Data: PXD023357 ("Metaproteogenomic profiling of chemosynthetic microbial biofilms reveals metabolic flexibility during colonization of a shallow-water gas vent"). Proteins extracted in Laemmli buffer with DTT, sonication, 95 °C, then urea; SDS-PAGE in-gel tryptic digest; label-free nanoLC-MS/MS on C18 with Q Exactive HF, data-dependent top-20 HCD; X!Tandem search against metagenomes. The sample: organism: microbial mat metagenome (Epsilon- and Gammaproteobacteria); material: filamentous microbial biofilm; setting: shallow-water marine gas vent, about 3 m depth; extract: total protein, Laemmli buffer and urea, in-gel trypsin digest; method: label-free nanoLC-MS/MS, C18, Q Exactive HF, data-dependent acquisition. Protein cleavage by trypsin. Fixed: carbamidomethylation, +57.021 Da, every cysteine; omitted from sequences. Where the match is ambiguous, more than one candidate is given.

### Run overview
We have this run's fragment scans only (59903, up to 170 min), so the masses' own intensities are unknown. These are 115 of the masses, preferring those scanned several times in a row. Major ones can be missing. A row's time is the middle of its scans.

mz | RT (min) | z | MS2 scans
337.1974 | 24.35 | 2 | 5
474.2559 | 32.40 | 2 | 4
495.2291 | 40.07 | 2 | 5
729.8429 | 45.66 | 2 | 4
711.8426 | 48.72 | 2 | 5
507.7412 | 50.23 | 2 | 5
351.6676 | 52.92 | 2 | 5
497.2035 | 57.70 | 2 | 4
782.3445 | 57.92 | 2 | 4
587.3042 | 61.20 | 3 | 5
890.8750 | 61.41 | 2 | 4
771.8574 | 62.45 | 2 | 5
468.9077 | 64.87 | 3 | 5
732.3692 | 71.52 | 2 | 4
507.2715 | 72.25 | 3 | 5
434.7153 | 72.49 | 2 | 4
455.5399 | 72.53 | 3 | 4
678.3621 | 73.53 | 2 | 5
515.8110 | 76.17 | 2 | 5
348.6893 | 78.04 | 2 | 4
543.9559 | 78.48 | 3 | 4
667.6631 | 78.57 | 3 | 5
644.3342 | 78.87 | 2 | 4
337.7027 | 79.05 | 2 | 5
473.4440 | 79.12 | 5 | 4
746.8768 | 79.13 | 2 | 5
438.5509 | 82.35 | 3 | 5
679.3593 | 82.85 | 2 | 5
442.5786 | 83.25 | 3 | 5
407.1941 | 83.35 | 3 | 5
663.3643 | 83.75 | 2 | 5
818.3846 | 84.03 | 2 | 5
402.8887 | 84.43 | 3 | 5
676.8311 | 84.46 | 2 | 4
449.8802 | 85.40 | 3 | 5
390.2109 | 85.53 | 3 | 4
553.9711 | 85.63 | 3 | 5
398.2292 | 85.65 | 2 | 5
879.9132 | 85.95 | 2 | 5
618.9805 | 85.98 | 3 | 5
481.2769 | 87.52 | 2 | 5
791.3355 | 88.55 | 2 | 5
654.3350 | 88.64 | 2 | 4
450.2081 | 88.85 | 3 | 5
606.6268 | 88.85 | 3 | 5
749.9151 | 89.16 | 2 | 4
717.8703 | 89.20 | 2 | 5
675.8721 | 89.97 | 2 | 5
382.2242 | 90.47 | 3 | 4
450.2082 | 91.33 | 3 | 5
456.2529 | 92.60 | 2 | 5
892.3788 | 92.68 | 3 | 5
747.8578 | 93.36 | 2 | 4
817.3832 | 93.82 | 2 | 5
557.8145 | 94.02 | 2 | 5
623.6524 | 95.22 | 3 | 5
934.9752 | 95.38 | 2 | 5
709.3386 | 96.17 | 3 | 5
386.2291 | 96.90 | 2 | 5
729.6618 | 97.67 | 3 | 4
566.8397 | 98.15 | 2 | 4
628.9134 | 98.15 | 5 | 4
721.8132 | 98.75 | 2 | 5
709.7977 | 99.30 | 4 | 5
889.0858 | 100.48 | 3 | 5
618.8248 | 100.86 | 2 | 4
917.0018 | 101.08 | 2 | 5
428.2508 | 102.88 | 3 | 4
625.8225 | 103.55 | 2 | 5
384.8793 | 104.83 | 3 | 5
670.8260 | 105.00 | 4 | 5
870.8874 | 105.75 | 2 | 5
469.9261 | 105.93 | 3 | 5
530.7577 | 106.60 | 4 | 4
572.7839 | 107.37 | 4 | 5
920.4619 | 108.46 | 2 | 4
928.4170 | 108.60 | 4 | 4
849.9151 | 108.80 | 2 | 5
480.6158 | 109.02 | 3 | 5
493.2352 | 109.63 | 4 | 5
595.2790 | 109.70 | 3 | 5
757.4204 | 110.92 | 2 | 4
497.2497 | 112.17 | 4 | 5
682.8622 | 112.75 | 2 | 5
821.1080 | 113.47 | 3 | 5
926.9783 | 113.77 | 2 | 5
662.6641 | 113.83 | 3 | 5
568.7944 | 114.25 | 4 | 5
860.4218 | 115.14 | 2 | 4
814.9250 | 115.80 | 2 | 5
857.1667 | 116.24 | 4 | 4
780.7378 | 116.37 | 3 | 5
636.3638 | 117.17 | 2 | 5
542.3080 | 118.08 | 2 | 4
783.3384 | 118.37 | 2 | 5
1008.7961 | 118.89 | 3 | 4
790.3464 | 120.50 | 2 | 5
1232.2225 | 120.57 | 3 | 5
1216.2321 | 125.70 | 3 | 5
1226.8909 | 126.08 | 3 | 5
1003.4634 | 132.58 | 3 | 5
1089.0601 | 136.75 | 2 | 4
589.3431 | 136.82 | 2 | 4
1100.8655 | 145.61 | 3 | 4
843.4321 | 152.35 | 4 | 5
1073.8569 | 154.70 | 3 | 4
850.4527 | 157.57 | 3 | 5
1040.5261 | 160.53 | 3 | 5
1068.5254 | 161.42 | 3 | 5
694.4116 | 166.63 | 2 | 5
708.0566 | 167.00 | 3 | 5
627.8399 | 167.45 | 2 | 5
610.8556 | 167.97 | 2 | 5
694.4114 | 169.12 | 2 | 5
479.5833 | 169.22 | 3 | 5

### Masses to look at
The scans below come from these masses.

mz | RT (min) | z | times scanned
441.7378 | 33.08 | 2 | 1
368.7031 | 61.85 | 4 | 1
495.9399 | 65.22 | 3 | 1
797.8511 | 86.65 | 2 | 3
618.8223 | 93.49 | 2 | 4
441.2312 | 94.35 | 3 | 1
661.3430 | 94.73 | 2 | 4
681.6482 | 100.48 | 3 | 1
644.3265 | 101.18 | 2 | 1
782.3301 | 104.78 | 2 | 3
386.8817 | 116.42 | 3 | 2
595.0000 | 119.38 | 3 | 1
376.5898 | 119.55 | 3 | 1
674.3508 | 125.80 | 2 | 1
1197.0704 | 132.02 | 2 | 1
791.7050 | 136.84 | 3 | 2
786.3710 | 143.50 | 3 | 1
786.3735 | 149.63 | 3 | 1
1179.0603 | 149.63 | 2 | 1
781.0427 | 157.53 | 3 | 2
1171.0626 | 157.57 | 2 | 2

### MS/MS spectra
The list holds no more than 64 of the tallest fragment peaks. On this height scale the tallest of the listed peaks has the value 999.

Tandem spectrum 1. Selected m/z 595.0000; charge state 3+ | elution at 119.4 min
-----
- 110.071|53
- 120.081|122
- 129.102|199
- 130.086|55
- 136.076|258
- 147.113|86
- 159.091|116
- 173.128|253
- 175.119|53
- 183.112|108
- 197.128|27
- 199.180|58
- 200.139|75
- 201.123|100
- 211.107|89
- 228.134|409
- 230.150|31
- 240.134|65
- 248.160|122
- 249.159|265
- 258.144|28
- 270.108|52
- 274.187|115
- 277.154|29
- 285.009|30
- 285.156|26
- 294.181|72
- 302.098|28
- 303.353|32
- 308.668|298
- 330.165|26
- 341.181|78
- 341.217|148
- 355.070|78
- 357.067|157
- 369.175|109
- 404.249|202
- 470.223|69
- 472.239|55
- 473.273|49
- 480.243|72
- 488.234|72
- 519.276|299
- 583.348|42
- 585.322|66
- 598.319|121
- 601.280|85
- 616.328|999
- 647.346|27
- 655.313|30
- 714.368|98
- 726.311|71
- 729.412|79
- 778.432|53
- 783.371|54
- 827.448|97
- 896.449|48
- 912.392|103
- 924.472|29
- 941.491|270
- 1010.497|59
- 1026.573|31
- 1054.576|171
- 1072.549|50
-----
Fragment assignments: y1-H2O = 129.102, y1-NH3 = 130.086, y1 = 147.113, internal VT-CO = 173.128, internal VT-H2O = 183.112, a2 = 200.139, internal VT = 201.123, b2-NH3 = 211.107, b2 = 228.134, y2-H2O = 230.150, internal EK-H2O = 240.134, y2 = 248.160, internal EK = 258.144, internal PN[Deamidated]G = 270.108, y6²⁺ = 308.668, b3 = 341.217, internal PN[Deamidated]GV = 369.175, y4 = 404.249, internal PN[Deamidated]GVT = 470.223, internal KDDI = 472.239, y5 = 519.276, b5 = 583.348, y6-H2O = 598.319, y6 = 616.328, y7 = 729.412, y14²⁺ = 778.432, b8-NH3 = 924.472, b8 = 941.491, b9 = 1054.576, y10 = 1072.549
Proposed peptide: LNILEKDDILPN[Deamidated]GVTK
Confidence: near certain

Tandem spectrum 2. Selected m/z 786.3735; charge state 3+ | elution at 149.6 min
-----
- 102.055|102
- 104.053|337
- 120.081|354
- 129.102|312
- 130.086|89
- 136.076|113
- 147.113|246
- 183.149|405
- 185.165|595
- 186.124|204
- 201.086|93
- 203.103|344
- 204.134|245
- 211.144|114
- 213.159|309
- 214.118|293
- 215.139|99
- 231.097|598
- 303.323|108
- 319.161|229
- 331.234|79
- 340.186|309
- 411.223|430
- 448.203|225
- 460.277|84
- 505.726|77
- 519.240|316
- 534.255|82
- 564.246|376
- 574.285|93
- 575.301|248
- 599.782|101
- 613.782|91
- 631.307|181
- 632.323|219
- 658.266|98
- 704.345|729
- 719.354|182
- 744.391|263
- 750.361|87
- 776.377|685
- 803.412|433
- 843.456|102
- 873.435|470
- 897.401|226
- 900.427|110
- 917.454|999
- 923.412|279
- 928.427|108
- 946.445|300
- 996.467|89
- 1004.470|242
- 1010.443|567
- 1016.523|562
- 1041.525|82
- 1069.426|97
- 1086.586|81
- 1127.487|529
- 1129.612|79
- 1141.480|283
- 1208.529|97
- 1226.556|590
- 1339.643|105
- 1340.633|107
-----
Fragment assignments: E immonium = 102.055, M immonium = 104.053, y1-H2O = 129.102, y1-NH3 = 130.086, Y immonium = 136.076, y1 = 147.113, a2 = 185.165, y2-H2O = 186.124, y2 = 204.134, b2 = 213.159, y3 = 319.161, internal PIE = 340.186, internal PIEA = 411.223, y4 = 448.203, y10²⁺ = 505.726, y5 = 519.240, internal PIEAY = 574.285, internal PIEAYG = 631.307, y6 = 632.323, y7 = 719.354, y8 = 776.377, b8 = 843.456, y9 = 923.412, y10-CH4SO = 946.445, y10 = 1010.443, y11 = 1141.480, y12-CH4SO = 1208.529
Proposed peptide: VLPIEAYGIEMMSM[Oxidation]GSLAEDGK
Confidence: near certain

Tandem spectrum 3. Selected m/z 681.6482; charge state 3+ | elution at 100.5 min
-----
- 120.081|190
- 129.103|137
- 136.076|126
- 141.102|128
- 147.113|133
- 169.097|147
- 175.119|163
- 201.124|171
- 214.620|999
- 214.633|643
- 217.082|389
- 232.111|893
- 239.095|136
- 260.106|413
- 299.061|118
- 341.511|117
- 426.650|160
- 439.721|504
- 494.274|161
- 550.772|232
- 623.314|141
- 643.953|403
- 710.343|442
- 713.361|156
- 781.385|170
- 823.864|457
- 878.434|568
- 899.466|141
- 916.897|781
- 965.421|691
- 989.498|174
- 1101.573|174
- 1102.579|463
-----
Fragment assignments: F immonium = 120.081, y1 = 175.119, y8²⁺ = 439.721, y4 = 494.274, y5 = 623.314, y18³⁺ = 643.953, y6 = 710.343, y7 = 781.385, y15²⁺ = 823.864, y8 = 878.434, y17²⁺ = 916.897, y18²⁺ = 965.421
Proposed peptide: IPGETNTDDLSPASEAFTR and a sodium ion in place of a proton (+21.982 Da), position not fixed by the fragments
Confidence: very likely

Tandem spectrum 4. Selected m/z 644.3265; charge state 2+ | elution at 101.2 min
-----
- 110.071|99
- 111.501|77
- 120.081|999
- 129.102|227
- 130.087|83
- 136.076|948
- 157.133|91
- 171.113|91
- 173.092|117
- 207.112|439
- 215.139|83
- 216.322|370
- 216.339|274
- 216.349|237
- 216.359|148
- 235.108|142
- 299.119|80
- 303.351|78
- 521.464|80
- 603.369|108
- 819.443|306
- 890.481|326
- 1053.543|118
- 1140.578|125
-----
Fragment assignments: F immonium = 120.081, y1-H2O = 129.102, y1-NH3 = 130.087, Y immonium = 136.076, internal AT = 173.092, a2 = 207.112, internal TI = 215.139, b2 = 235.108, y5 = 603.369, y7 = 819.443, y8 = 890.481, y9 = 1053.543, y10 = 1140.578
Proposed peptide: FSYATDLETIK
Confidence: toss-up
Close rivals: FSYATDIETIK (toss-up)
The sequence fits with Ile and with Leu.

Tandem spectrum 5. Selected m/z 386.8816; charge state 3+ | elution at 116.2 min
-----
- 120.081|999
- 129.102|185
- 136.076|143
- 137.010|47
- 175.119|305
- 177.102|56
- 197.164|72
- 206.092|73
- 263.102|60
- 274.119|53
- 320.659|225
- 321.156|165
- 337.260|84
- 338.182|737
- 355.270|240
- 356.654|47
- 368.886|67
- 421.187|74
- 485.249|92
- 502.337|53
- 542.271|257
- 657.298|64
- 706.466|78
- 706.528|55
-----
Fragment assignments: F immonium = 120.081, Y immonium = 136.076, y1 = 175.119, internal FD = 263.102, y2-NH3 = 321.156, b3-H2O = 337.260, y2 = 338.182, b3 = 355.270, y3 = 485.249, b4 = 502.337, y4 = 542.271, y5 = 657.298
Proposed peptide: KLLFDGFYR
Confidence: near certain

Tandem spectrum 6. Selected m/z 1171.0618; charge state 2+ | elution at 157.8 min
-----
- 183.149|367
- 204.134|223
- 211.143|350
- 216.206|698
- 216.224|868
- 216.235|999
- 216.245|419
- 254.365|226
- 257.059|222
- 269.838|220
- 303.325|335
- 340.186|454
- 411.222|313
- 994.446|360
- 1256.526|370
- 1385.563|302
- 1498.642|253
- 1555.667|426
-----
Fragment assignments: y2 = 204.134, internal PIE = 340.186, internal PIEA = 411.222, y10 = 994.446, y12 = 1256.526, y13 = 1385.563, y14 = 1498.642, y15 = 1555.667
Proposed peptide: VLPIEAYGIEMMSMGSLAEDGK
Confidence: very likely

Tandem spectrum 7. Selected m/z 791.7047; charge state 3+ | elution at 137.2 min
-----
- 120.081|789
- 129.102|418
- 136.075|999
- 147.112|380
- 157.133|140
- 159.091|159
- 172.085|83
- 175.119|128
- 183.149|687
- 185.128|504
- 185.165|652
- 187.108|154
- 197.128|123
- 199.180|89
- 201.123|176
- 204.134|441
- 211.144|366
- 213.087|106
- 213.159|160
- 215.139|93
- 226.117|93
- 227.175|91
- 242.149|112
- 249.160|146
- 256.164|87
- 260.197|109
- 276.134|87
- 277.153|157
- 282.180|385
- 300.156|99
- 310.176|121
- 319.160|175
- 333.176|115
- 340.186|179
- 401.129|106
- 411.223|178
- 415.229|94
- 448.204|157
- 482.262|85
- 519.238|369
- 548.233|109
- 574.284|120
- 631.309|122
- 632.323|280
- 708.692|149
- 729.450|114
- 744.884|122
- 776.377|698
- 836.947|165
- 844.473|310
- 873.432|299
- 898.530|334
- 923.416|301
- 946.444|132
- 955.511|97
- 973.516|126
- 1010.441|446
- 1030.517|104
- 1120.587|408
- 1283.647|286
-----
Fragment assignments: y1-H2O = 129.102, Y immonium = 136.075, y1 = 147.112, a2 = 185.165, y2-NH3 = 187.108, y2 = 204.134, b2 = 213.159, internal GIE = 300.156, y3 = 319.160, internal PIE = 340.186, internal PIEA = 411.223, y4 = 448.204, y5 = 519.238, internal PIEAY = 574.284, internal PIEAYG = 631.309, y6 = 632.323, y8 = 776.377, y9 = 923.416, y10-CH4SO = 946.444, y10 = 1010.441
Proposed peptide: VLPIEAYGIEMM[Oxidation]SM[Oxidation]GSLAEDGK
Confidence: toss-up
Close rivals: VLPIEAYGIEM[Oxidation]MSM[Oxidation]GSLAEDGK (toss-up)
Same sequence; the site is what is uncertain.

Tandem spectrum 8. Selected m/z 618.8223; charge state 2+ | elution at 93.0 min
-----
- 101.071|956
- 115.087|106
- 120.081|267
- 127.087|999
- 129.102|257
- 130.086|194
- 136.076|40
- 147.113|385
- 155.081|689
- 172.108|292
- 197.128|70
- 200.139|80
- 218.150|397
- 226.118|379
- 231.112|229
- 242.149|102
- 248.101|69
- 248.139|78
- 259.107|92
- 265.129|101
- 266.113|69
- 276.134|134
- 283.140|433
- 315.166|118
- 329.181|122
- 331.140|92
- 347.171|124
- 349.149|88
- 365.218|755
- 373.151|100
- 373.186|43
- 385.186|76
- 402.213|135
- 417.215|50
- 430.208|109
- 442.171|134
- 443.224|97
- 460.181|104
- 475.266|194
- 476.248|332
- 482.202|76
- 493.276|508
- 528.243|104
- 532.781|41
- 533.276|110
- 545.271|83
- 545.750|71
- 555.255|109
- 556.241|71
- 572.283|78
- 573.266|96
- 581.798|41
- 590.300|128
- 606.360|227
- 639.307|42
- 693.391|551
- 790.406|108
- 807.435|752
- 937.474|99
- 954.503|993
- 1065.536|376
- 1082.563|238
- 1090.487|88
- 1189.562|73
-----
Fragment assignments: Q immonium = 101.071, F immonium = 120.081, a2 = 127.087, y1-H2O = 129.102, y1-NH3 = 130.086, y1 = 147.113, b2 = 155.081, y2-H2O = 200.139, y2 = 218.150, internal PQ = 226.118, internal IQ = 242.149, internal QF-CO = 248.139, b3-H2O = 265.129, b3-NH3 = 266.113, internal QF = 276.134, b3 = 283.140, internal NSI = 315.166, internal SIQ = 329.181, internal FNS-H2O = 331.140, internal QFA = 347.171, internal FNS = 349.149, y3 = 365.218, internal PQF = 373.186, a4 = 402.213, b4 = 430.208, internal NSIQ = 443.224, y4-H2O = 475.266, y4-NH3 = 476.248, y4 = 493.276, y9-H2O²⁺ = 532.781, y9-NH3²⁺ = 533.276, y10-NH3²⁺ = 581.798, y5 = 606.360, y6 = 693.391, y7-NH3 = 790.406, y7 = 807.435, y8-NH3 = 937.474, y8 = 954.503, y9-NH3 = 1065.536, y9 = 1082.563
Proposed peptide: GPQFNSIQFAK
Confidence: near certain

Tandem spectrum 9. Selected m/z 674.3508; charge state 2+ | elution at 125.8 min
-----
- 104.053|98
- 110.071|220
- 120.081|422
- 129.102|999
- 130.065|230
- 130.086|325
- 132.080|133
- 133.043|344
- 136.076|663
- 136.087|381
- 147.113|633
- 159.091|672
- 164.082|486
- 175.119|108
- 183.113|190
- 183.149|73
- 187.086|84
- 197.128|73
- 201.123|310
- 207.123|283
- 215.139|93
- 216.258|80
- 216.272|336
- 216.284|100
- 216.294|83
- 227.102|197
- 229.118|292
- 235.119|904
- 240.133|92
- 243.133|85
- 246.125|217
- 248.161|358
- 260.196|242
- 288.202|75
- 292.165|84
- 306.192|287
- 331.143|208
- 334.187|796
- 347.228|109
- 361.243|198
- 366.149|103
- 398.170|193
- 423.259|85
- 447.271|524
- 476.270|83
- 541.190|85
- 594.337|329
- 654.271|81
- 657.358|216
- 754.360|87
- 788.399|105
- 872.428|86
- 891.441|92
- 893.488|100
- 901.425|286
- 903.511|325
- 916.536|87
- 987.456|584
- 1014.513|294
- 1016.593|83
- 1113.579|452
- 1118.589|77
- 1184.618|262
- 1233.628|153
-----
Fragment assignments: H immonium = 110.071, F immonium = 120.081, y1-H2O = 129.102, y1-NH3 = 130.086, Y immonium = 136.076, a1 = 136.087, y1 = 147.113, b1 = 164.082, internal LT-H2O = 197.128, internal DL-CO = 201.123, a2 = 207.123, internal LT = 215.139, internal DL = 229.118, b2 = 235.119, y2 = 248.161, a3 = 306.192, b3 = 334.187, y3 = 361.243, b4 = 447.271, y4 = 476.270, internal FYDD = 541.190, b5 = 594.337, y6 = 754.360, b7 = 872.428, y7 = 901.425, b8 = 987.456, y8 = 1014.513, y9 = 1113.579, y10 = 1184.618
Proposed peptide: [Delta:H(2)C(2)]-HAVIFYDDLTK
Confidence: very likely

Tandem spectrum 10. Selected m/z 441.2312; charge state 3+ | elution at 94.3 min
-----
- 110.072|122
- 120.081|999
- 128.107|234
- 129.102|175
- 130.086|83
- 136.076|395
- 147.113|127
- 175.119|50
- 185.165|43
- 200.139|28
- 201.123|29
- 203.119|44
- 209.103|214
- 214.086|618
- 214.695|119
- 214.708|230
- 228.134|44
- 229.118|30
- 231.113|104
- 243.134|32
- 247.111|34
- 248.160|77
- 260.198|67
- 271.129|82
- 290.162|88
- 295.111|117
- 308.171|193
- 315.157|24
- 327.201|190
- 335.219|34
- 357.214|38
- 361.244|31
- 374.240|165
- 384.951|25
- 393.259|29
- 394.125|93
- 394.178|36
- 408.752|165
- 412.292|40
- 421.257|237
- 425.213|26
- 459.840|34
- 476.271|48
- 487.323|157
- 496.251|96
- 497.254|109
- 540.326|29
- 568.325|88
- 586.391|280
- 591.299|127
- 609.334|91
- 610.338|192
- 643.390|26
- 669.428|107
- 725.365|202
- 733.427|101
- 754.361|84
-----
Against scan 9, this peptide measures about 26.02 Da lighter. Shared peaks include scan 9's y1, y2, y3, y4 and y6. Shifted by that mass: that scan's b2 to 209.103, b3 to 308.171, b4 to 421.257, b5 to 568.325.
Fragment assignments: H immonium = 110.072, F immonium = 120.081, y1-H2O = 129.102, y1-NH3 = 130.086, Y immonium = 136.076, y1 = 147.113, internal DL-CO = 201.123, b2 = 209.103, internal DL = 229.118, y2 = 248.160, b3-H2O = 290.162, b3 = 308.171, y3 = 361.244, a4 = 393.259, internal YDD = 394.125, b4 = 421.257, y4 = 476.271, a5 = 540.326, b5 = 568.325, y5 = 591.299, y6 = 754.361
Proposed peptide: HAVIFYDDLTK
Confidence: near certain

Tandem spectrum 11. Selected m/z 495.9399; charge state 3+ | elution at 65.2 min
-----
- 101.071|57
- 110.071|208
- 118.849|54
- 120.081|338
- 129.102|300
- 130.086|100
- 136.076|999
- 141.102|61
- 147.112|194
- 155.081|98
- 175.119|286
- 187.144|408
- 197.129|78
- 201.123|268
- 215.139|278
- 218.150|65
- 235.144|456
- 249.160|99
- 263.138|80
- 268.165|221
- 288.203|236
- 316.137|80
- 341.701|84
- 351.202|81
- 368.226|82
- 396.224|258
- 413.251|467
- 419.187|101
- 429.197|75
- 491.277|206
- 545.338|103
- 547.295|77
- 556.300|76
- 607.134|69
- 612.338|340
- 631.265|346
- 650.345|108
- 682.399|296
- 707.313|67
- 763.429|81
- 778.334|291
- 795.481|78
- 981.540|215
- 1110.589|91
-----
Fragment assignments: H immonium = 110.071, Y immonium = 136.076, y1 = 175.119, a2 = 235.144, b2 = 263.138, y2 = 288.203, y5²⁺ = 341.701, internal LEGE = 429.197, y8²⁺ = 491.277, y4 = 545.338, y10²⁺ = 612.338, y5 = 682.399, y6 = 795.481, y8 = 981.540, y9 = 1110.589
Proposed peptide: VYLEGEIHKD[Methyl]IR
Confidence: likely
Close rivals: VYLEGEIHK[Methyl]DIR (long shot)
Same sequence; the site is what is uncertain.

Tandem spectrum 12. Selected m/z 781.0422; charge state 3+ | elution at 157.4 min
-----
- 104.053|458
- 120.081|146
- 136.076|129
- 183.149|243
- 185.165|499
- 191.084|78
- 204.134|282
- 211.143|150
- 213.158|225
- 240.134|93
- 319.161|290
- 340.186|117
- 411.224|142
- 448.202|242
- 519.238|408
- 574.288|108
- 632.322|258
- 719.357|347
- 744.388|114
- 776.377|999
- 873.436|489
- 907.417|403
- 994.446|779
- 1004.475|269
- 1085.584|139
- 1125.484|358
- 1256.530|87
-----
Same neutral mass as scan 6, at another charge and at about the same time. Recurring here: scan 6's y2, y10 and y12.
Fragment assignments: M immonium = 104.053, Y immonium = 136.076, internal LP-CO = 183.149, a2 = 185.165, y2 = 204.134, internal LP = 211.143, b2 = 213.158, y3 = 319.161, internal PIE = 340.186, internal PIEA = 411.224, y4 = 448.202, y5 = 519.238, internal PIEAY = 574.288, y6 = 632.322, y7 = 719.357, y8 = 776.377, y9 = 907.417, y10 = 994.446, b10 = 1085.584, y11 = 1125.484, y12 = 1256.530
Proposed peptide: VLPIEAYGIEMMSMGSLAEDGK
Confidence: near certain

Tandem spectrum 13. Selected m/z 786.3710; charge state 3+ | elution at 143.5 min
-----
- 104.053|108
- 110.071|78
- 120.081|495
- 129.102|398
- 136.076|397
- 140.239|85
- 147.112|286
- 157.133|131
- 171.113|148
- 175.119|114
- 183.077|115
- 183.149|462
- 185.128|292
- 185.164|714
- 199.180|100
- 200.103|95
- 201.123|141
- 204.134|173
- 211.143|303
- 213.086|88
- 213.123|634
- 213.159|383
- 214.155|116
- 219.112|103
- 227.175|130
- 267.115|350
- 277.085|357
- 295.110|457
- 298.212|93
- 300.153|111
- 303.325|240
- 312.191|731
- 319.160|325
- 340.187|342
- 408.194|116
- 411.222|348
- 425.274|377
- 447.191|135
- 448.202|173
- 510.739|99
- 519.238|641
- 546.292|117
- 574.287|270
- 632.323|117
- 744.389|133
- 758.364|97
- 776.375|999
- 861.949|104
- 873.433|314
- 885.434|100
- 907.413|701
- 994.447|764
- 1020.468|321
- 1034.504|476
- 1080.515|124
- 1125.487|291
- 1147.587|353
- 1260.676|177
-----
The same precursor as scan 2, but 6 min earlier. A modification may sit on another residue here, which would move the fragments between the two sites. The peaks in common include that scan's b2, y1, y2, y3, y4, y5, y6 and y8.
Fragment assignments: M immonium = 104.053, y1-H2O = 129.102, Y immonium = 136.076, y1 = 147.112, a2 = 185.164, y2 = 204.134, b2 = 213.159, internal GIE = 300.153, y3 = 319.160, internal PIE = 340.187, internal PIEA = 411.222, internal GIEM[Oxidation] = 447.191, y4 = 448.202, y5 = 519.238, internal PIEAY = 574.287, y6 = 632.323, y8-H2O = 758.364, y8 = 776.375, y9 = 907.413, y10 = 994.447, y11 = 1125.487
Proposed peptide: VLPIEAYGIEM[Oxidation]MSMGSLAEDGK
Confidence: very likely

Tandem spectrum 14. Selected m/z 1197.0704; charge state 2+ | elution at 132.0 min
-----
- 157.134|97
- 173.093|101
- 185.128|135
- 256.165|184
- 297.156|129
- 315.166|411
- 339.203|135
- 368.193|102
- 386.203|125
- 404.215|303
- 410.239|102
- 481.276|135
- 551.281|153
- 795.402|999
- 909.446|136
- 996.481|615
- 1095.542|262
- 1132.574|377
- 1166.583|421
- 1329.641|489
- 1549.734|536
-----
Fragment assignments: a2 = 157.134, internal AT = 173.093, b2 = 185.128, b3 = 256.165, internal AATA = 315.166, b4-H2O = 339.203, y4-H2O = 386.203, y4 = 404.215, b5-H2O = 410.239, b6-H2O = 481.276, y5 = 551.281, y7 = 795.402, y8 = 909.446, y9 = 996.481, y10 = 1095.542, y11 = 1166.583, y12 = 1329.641, y14 = 1549.734
Proposed peptide: IAATAADTEGYYAVSNPFFGAEK
Confidence: near certain

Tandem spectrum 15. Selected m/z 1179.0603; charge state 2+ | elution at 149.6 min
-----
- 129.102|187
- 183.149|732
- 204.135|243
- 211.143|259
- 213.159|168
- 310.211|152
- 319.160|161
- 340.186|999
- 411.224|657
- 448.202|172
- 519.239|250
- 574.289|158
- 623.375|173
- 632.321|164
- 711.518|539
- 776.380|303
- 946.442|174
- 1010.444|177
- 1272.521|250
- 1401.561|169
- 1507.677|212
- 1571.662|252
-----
The same neutral mass as scan 2, in a different charge state and at about the same time. Recurring here: that scan's b2, y2, y3, y4, y5, y6, y8 and y10.
Fragment assignments: y1-H2O = 129.102, internal LP-CO = 183.149, y2 = 204.135, internal LP = 211.143, b2 = 213.159, b3 = 310.211, y3 = 319.160, internal PIE = 340.186, internal PIEA = 411.224, y4 = 448.202, y5 = 519.239, internal PIEAY = 574.289, b6 = 623.375, y6 = 632.321, y8 = 776.380, y10-CH4SO = 946.442, y10 = 1010.444, y12 = 1272.521, y13 = 1401.561, y15-CH4SO = 1507.677, y15 = 1571.662
Proposed peptide: VLPIEAYGIEMMSM[Oxidation]GSLAEDGK
Confidence: very likely
Close rivals: VLPIEAYGIEMM[Oxidation]SMGSLAEDGK (long shot)
Same sequence; the site is what is uncertain.

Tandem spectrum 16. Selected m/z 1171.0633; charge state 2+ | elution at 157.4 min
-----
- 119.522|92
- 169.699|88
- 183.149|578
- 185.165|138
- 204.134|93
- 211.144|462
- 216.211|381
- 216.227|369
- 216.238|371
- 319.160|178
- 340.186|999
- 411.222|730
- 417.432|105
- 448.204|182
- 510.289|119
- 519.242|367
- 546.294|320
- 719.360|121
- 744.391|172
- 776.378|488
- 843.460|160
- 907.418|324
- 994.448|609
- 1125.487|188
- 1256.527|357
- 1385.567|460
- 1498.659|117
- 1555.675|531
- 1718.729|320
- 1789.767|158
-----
The same precursor as scan 6 and at about the same time. The peaks in common include that scan's y2, y10, y12, y13, y14 and y15.
Fragment assignments: internal LP-CO = 183.149, a2 = 185.165, y2 = 204.134, internal LP = 211.144, y3 = 319.160, internal PIE = 340.186, internal PIEA = 411.222, y4 = 448.204, y5 = 519.242, y7 = 719.360, y8 = 776.378, b8 = 843.460, y9 = 907.418, y10 = 994.448, y11 = 1125.487, y12 = 1256.527, y13 = 1385.567, y14 = 1498.659, y15 = 1555.675, y16 = 1718.729, y17 = 1789.767
Proposed peptide: VLPIEAYGIEMMSMGSLAEDGK
Confidence: near certain

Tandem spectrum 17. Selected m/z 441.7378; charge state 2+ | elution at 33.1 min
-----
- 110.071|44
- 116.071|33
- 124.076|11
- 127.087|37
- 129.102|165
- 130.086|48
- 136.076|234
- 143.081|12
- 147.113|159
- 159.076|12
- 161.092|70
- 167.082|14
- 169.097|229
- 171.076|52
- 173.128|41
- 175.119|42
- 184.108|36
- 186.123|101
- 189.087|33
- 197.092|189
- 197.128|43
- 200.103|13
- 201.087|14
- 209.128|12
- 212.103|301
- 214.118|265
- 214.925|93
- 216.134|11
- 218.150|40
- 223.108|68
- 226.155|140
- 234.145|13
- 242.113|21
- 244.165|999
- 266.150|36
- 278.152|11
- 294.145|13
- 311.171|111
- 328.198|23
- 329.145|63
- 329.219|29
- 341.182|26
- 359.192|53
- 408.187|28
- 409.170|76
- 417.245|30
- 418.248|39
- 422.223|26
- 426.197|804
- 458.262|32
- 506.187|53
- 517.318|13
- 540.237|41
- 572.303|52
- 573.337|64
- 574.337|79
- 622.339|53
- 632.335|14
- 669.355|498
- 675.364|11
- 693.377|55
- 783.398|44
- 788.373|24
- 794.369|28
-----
Fragment assignments: y1-H2O = 129.102, y1-NH3 = 130.086, y1 = 147.113, internal NP-CO = 184.108, a2 = 186.123, b2-NH3 = 197.092, internal NP = 212.103, b2 = 214.118, y2-H2O = 226.155, y2 = 244.165, b3-NH3 = 294.145, b3 = 311.171, internal NVD = 329.145, y3-H2O = 341.182, y3 = 359.192, b4-NH3 = 408.187, internal PNVD = 426.197, y4 = 458.262, y5 = 572.303, y6 = 669.355, y7 = 783.398
Proposed peptide: VNPNVDPK
Confidence: near certain

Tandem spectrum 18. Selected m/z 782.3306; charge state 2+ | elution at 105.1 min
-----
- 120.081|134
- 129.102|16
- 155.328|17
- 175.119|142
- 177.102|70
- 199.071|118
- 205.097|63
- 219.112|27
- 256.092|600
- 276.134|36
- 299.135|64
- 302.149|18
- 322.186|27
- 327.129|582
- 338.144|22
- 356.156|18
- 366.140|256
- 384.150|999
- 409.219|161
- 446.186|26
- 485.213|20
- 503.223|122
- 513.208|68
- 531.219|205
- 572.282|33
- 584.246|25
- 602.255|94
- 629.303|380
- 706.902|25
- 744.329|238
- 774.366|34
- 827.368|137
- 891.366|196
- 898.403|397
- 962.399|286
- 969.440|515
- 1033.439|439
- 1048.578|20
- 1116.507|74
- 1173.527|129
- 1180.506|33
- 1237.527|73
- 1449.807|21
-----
Fragment assignments: F immonium = 120.081, y1 = 175.119, b2 = 199.071, b3 = 256.092, a4 = 299.135, y2 = 322.186, b4 = 327.129, a5 = 356.156, b5-H2O = 366.140, b5 = 384.150, y3 = 409.219, y4 = 572.282, y5 = 629.303, y6 = 744.329, y10 = 1180.506, y11 = 1237.527
Proposed peptide: TN[Ammonia-loss]GAGYAAMDGYSFR
Confidence: likely

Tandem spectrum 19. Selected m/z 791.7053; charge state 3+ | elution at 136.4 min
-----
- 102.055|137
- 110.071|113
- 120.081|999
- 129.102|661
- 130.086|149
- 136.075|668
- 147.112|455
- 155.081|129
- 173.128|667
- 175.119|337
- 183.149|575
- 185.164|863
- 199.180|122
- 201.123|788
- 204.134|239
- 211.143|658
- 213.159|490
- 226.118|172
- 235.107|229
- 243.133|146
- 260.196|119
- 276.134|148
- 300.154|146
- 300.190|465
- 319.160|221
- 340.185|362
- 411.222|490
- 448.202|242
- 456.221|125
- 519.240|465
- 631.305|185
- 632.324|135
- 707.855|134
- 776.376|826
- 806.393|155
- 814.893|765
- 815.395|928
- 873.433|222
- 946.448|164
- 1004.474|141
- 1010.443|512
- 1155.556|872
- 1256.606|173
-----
Fragment assignments: E immonium = 102.055, y1-H2O = 129.102, y1-NH3 = 130.086, Y immonium = 136.075, y1 = 147.112, a2 = 185.164, y2 = 204.134, b2 = 213.159, internal GIE = 300.154, y3 = 319.160, internal PIE = 340.185, internal PIEA = 411.222, y4 = 448.202, y5 = 519.240, internal PIEAYG = 631.305, y6 = 632.324, y8 = 776.376, y10-CH4SO = 946.448, y10 = 1010.443
Proposed peptide: VLPIEAYGIEMM[Oxidation]SM[Oxidation]GSLAEDGK
Confidence: toss-up
Close rivals: VLPIEAYGIEM[Oxidation]MSM[Oxidation]GSLAEDGK (toss-up)
Same sequence; the site is what is uncertain.

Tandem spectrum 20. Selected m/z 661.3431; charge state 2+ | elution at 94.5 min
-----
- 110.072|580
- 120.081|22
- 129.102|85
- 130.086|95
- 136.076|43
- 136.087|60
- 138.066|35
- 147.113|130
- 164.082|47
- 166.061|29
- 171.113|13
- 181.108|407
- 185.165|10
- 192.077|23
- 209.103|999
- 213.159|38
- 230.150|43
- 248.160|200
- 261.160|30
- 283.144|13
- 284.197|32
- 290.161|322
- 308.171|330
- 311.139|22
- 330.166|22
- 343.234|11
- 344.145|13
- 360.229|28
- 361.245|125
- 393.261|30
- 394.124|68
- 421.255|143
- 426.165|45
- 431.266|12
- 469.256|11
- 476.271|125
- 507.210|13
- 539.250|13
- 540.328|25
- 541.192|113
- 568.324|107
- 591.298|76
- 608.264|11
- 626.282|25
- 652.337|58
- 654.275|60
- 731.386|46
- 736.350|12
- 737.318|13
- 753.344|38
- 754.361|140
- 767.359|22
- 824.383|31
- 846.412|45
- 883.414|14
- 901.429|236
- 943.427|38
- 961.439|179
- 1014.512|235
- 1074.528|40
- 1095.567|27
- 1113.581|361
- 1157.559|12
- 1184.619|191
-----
The same neutral mass as scan 10, at another charge and at about the same time. Recurring here: that scan's b4, b5, y1, y2, y3, y4, y5 and y6.
Fragment assignments: H immonium = 110.072, F immonium = 120.081, y1-H2O = 129.102, y1-NH3 = 130.086, Y immonium = 136.076, y1 = 147.113, internal AV = 171.113, a2 = 181.108, internal VI-CO = 185.165, b2 = 209.103, internal VI = 213.159, y2-H2O = 230.150, y2 = 248.160, internal IF = 261.160, internal FY-CO = 283.144, internal AVI = 284.197, b3-H2O = 290.161, b3 = 308.171, internal FY = 311.139, internal DLT = 330.166, y3-H2O = 343.234, internal DDL = 344.145, internal VIF = 360.229, y3 = 361.245, a4 = 393.261, internal YDD = 394.124, b4 = 421.255, internal FYD = 426.165, internal AVIF = 431.266, y4 = 476.271, internal YDDL = 507.210, internal IFYD = 539.250, a5 = 540.328, internal FYDD = 541.192, b5 = 568.324, y5 = 591.298, precursor-H2O²⁺ = 652.337, b6 = 731.386, y6-H2O = 736.350, y6 = 754.361, b7 = 846.412, y7-H2O = 883.414, y7 = 901.429, b8-H2O = 943.427, b8 = 961.439, y8 = 1014.512, b9 = 1074.528, y9-H2O = 1095.567, y9 = 1113.581, b10-H2O = 1157.559, y10 = 1184.619
Proposed peptide: HAVIFYDDLTK
Confidence: near certain

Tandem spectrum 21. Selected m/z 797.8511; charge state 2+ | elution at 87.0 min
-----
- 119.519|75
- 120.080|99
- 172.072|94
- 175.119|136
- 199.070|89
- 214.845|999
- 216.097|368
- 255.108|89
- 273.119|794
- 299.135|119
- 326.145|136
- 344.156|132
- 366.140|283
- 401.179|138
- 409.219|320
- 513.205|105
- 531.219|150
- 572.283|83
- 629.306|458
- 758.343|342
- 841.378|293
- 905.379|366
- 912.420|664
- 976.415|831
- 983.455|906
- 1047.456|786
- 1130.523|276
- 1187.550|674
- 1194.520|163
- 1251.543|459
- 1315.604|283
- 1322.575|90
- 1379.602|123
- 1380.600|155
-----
Fragment assignments: no ion series assigned
Proposed peptide: no confident match

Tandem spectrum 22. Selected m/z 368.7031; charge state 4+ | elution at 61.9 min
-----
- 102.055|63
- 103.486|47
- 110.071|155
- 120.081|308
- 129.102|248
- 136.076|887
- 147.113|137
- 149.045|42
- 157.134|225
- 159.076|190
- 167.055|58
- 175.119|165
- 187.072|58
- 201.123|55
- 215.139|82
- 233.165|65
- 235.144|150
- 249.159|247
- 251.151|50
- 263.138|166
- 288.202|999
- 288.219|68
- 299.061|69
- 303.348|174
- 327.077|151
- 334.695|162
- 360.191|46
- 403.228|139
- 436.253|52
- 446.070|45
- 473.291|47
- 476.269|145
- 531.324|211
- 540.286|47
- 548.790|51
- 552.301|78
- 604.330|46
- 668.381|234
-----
Fragment assignments: E immonium = 102.055, H immonium = 110.071, Y immonium = 136.076, internal EG-CO = 159.076, y1 = 175.119, internal EG = 187.072, a2 = 235.144, internal IH = 251.151, b2 = 263.138, y2 = 288.202, y5²⁺ = 334.695, y3 = 403.228, y4 = 531.324, y9²⁺ = 548.790, y5 = 668.381
Proposed peptide: VYLEGEIHKDIR
Confidence: near certain

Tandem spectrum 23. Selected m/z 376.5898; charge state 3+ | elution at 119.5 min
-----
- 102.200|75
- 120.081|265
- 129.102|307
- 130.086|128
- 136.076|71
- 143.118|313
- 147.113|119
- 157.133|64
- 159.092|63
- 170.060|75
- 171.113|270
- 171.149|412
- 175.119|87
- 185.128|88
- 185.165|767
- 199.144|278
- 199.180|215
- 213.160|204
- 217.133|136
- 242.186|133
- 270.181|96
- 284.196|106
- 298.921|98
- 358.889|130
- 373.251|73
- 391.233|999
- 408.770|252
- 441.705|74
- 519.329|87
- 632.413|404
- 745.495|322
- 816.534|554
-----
Fragment assignments: F immonium = 120.081, y1-H2O = 129.102, y1-NH3 = 130.086, internal VA-CO = 143.118, y1 = 147.113, internal AI-CO = 157.133, internal VA = 171.113, internal VV-CO = 171.149, internal AI = 185.128, a2 = 185.165, internal VV = 199.144, b2 = 213.160, internal IK = 242.186, internal VVA = 270.181, internal VAI = 284.196, y6²⁺ = 373.251, y3 = 391.233, y7²⁺ = 408.770, y4 = 519.329, y5 = 632.413, y6 = 745.495, y7 = 816.534
Proposed peptide: LVVAIIKPFK
Confidence: near certain

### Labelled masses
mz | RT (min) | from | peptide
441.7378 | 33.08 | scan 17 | VNPNVDPK
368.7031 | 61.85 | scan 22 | VYLEGEIHKDIR
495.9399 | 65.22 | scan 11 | VYLEGEIHKD[Methyl]IR (site uncertain)
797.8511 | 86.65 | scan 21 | unknown
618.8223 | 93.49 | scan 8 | GPQFNSIQFAK
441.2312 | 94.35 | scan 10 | HAVIFYDDLTK
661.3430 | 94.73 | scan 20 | HAVIFYDDLTK
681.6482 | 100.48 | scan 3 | IPGETNTDDLSPASEAFTR with a sodium ion in place of a proton (+21.982 Da); the site is not settled
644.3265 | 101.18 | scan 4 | FSYATDLETIK (I or L uncertain)
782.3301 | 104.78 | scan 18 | TN[Ammonia-loss]GAGYAAMDGYSFR (uncertain)
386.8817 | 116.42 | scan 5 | KLLFDGFYR
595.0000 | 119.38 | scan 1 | LNILEKDDILPN[Deamidated]GVTK
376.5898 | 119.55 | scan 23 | LVVAIIKPFK
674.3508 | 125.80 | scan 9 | [Delta:H(2)C(2)]-HAVIFYDDLTK
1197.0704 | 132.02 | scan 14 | IAATAADTEGYYAVSNPFFGAEK
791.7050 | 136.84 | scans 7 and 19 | VLPIEAYGIEMM[Oxidation]SM[Oxidation]GSLAEDGK (site uncertain)
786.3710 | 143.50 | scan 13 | VLPIEAYGIEM[Oxidation]MSMGSLAEDGK
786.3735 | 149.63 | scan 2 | VLPIEAYGIEMMSM[Oxidation]GSLAEDGK
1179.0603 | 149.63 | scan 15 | VLPIEAYGIEMMSM[Oxidation]GSLAEDGK (site uncertain)
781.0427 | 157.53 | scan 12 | VLPIEAYGIEMMSMGSLAEDGK
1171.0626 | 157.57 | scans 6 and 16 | VLPIEAYGIEMMSMGSLAEDGK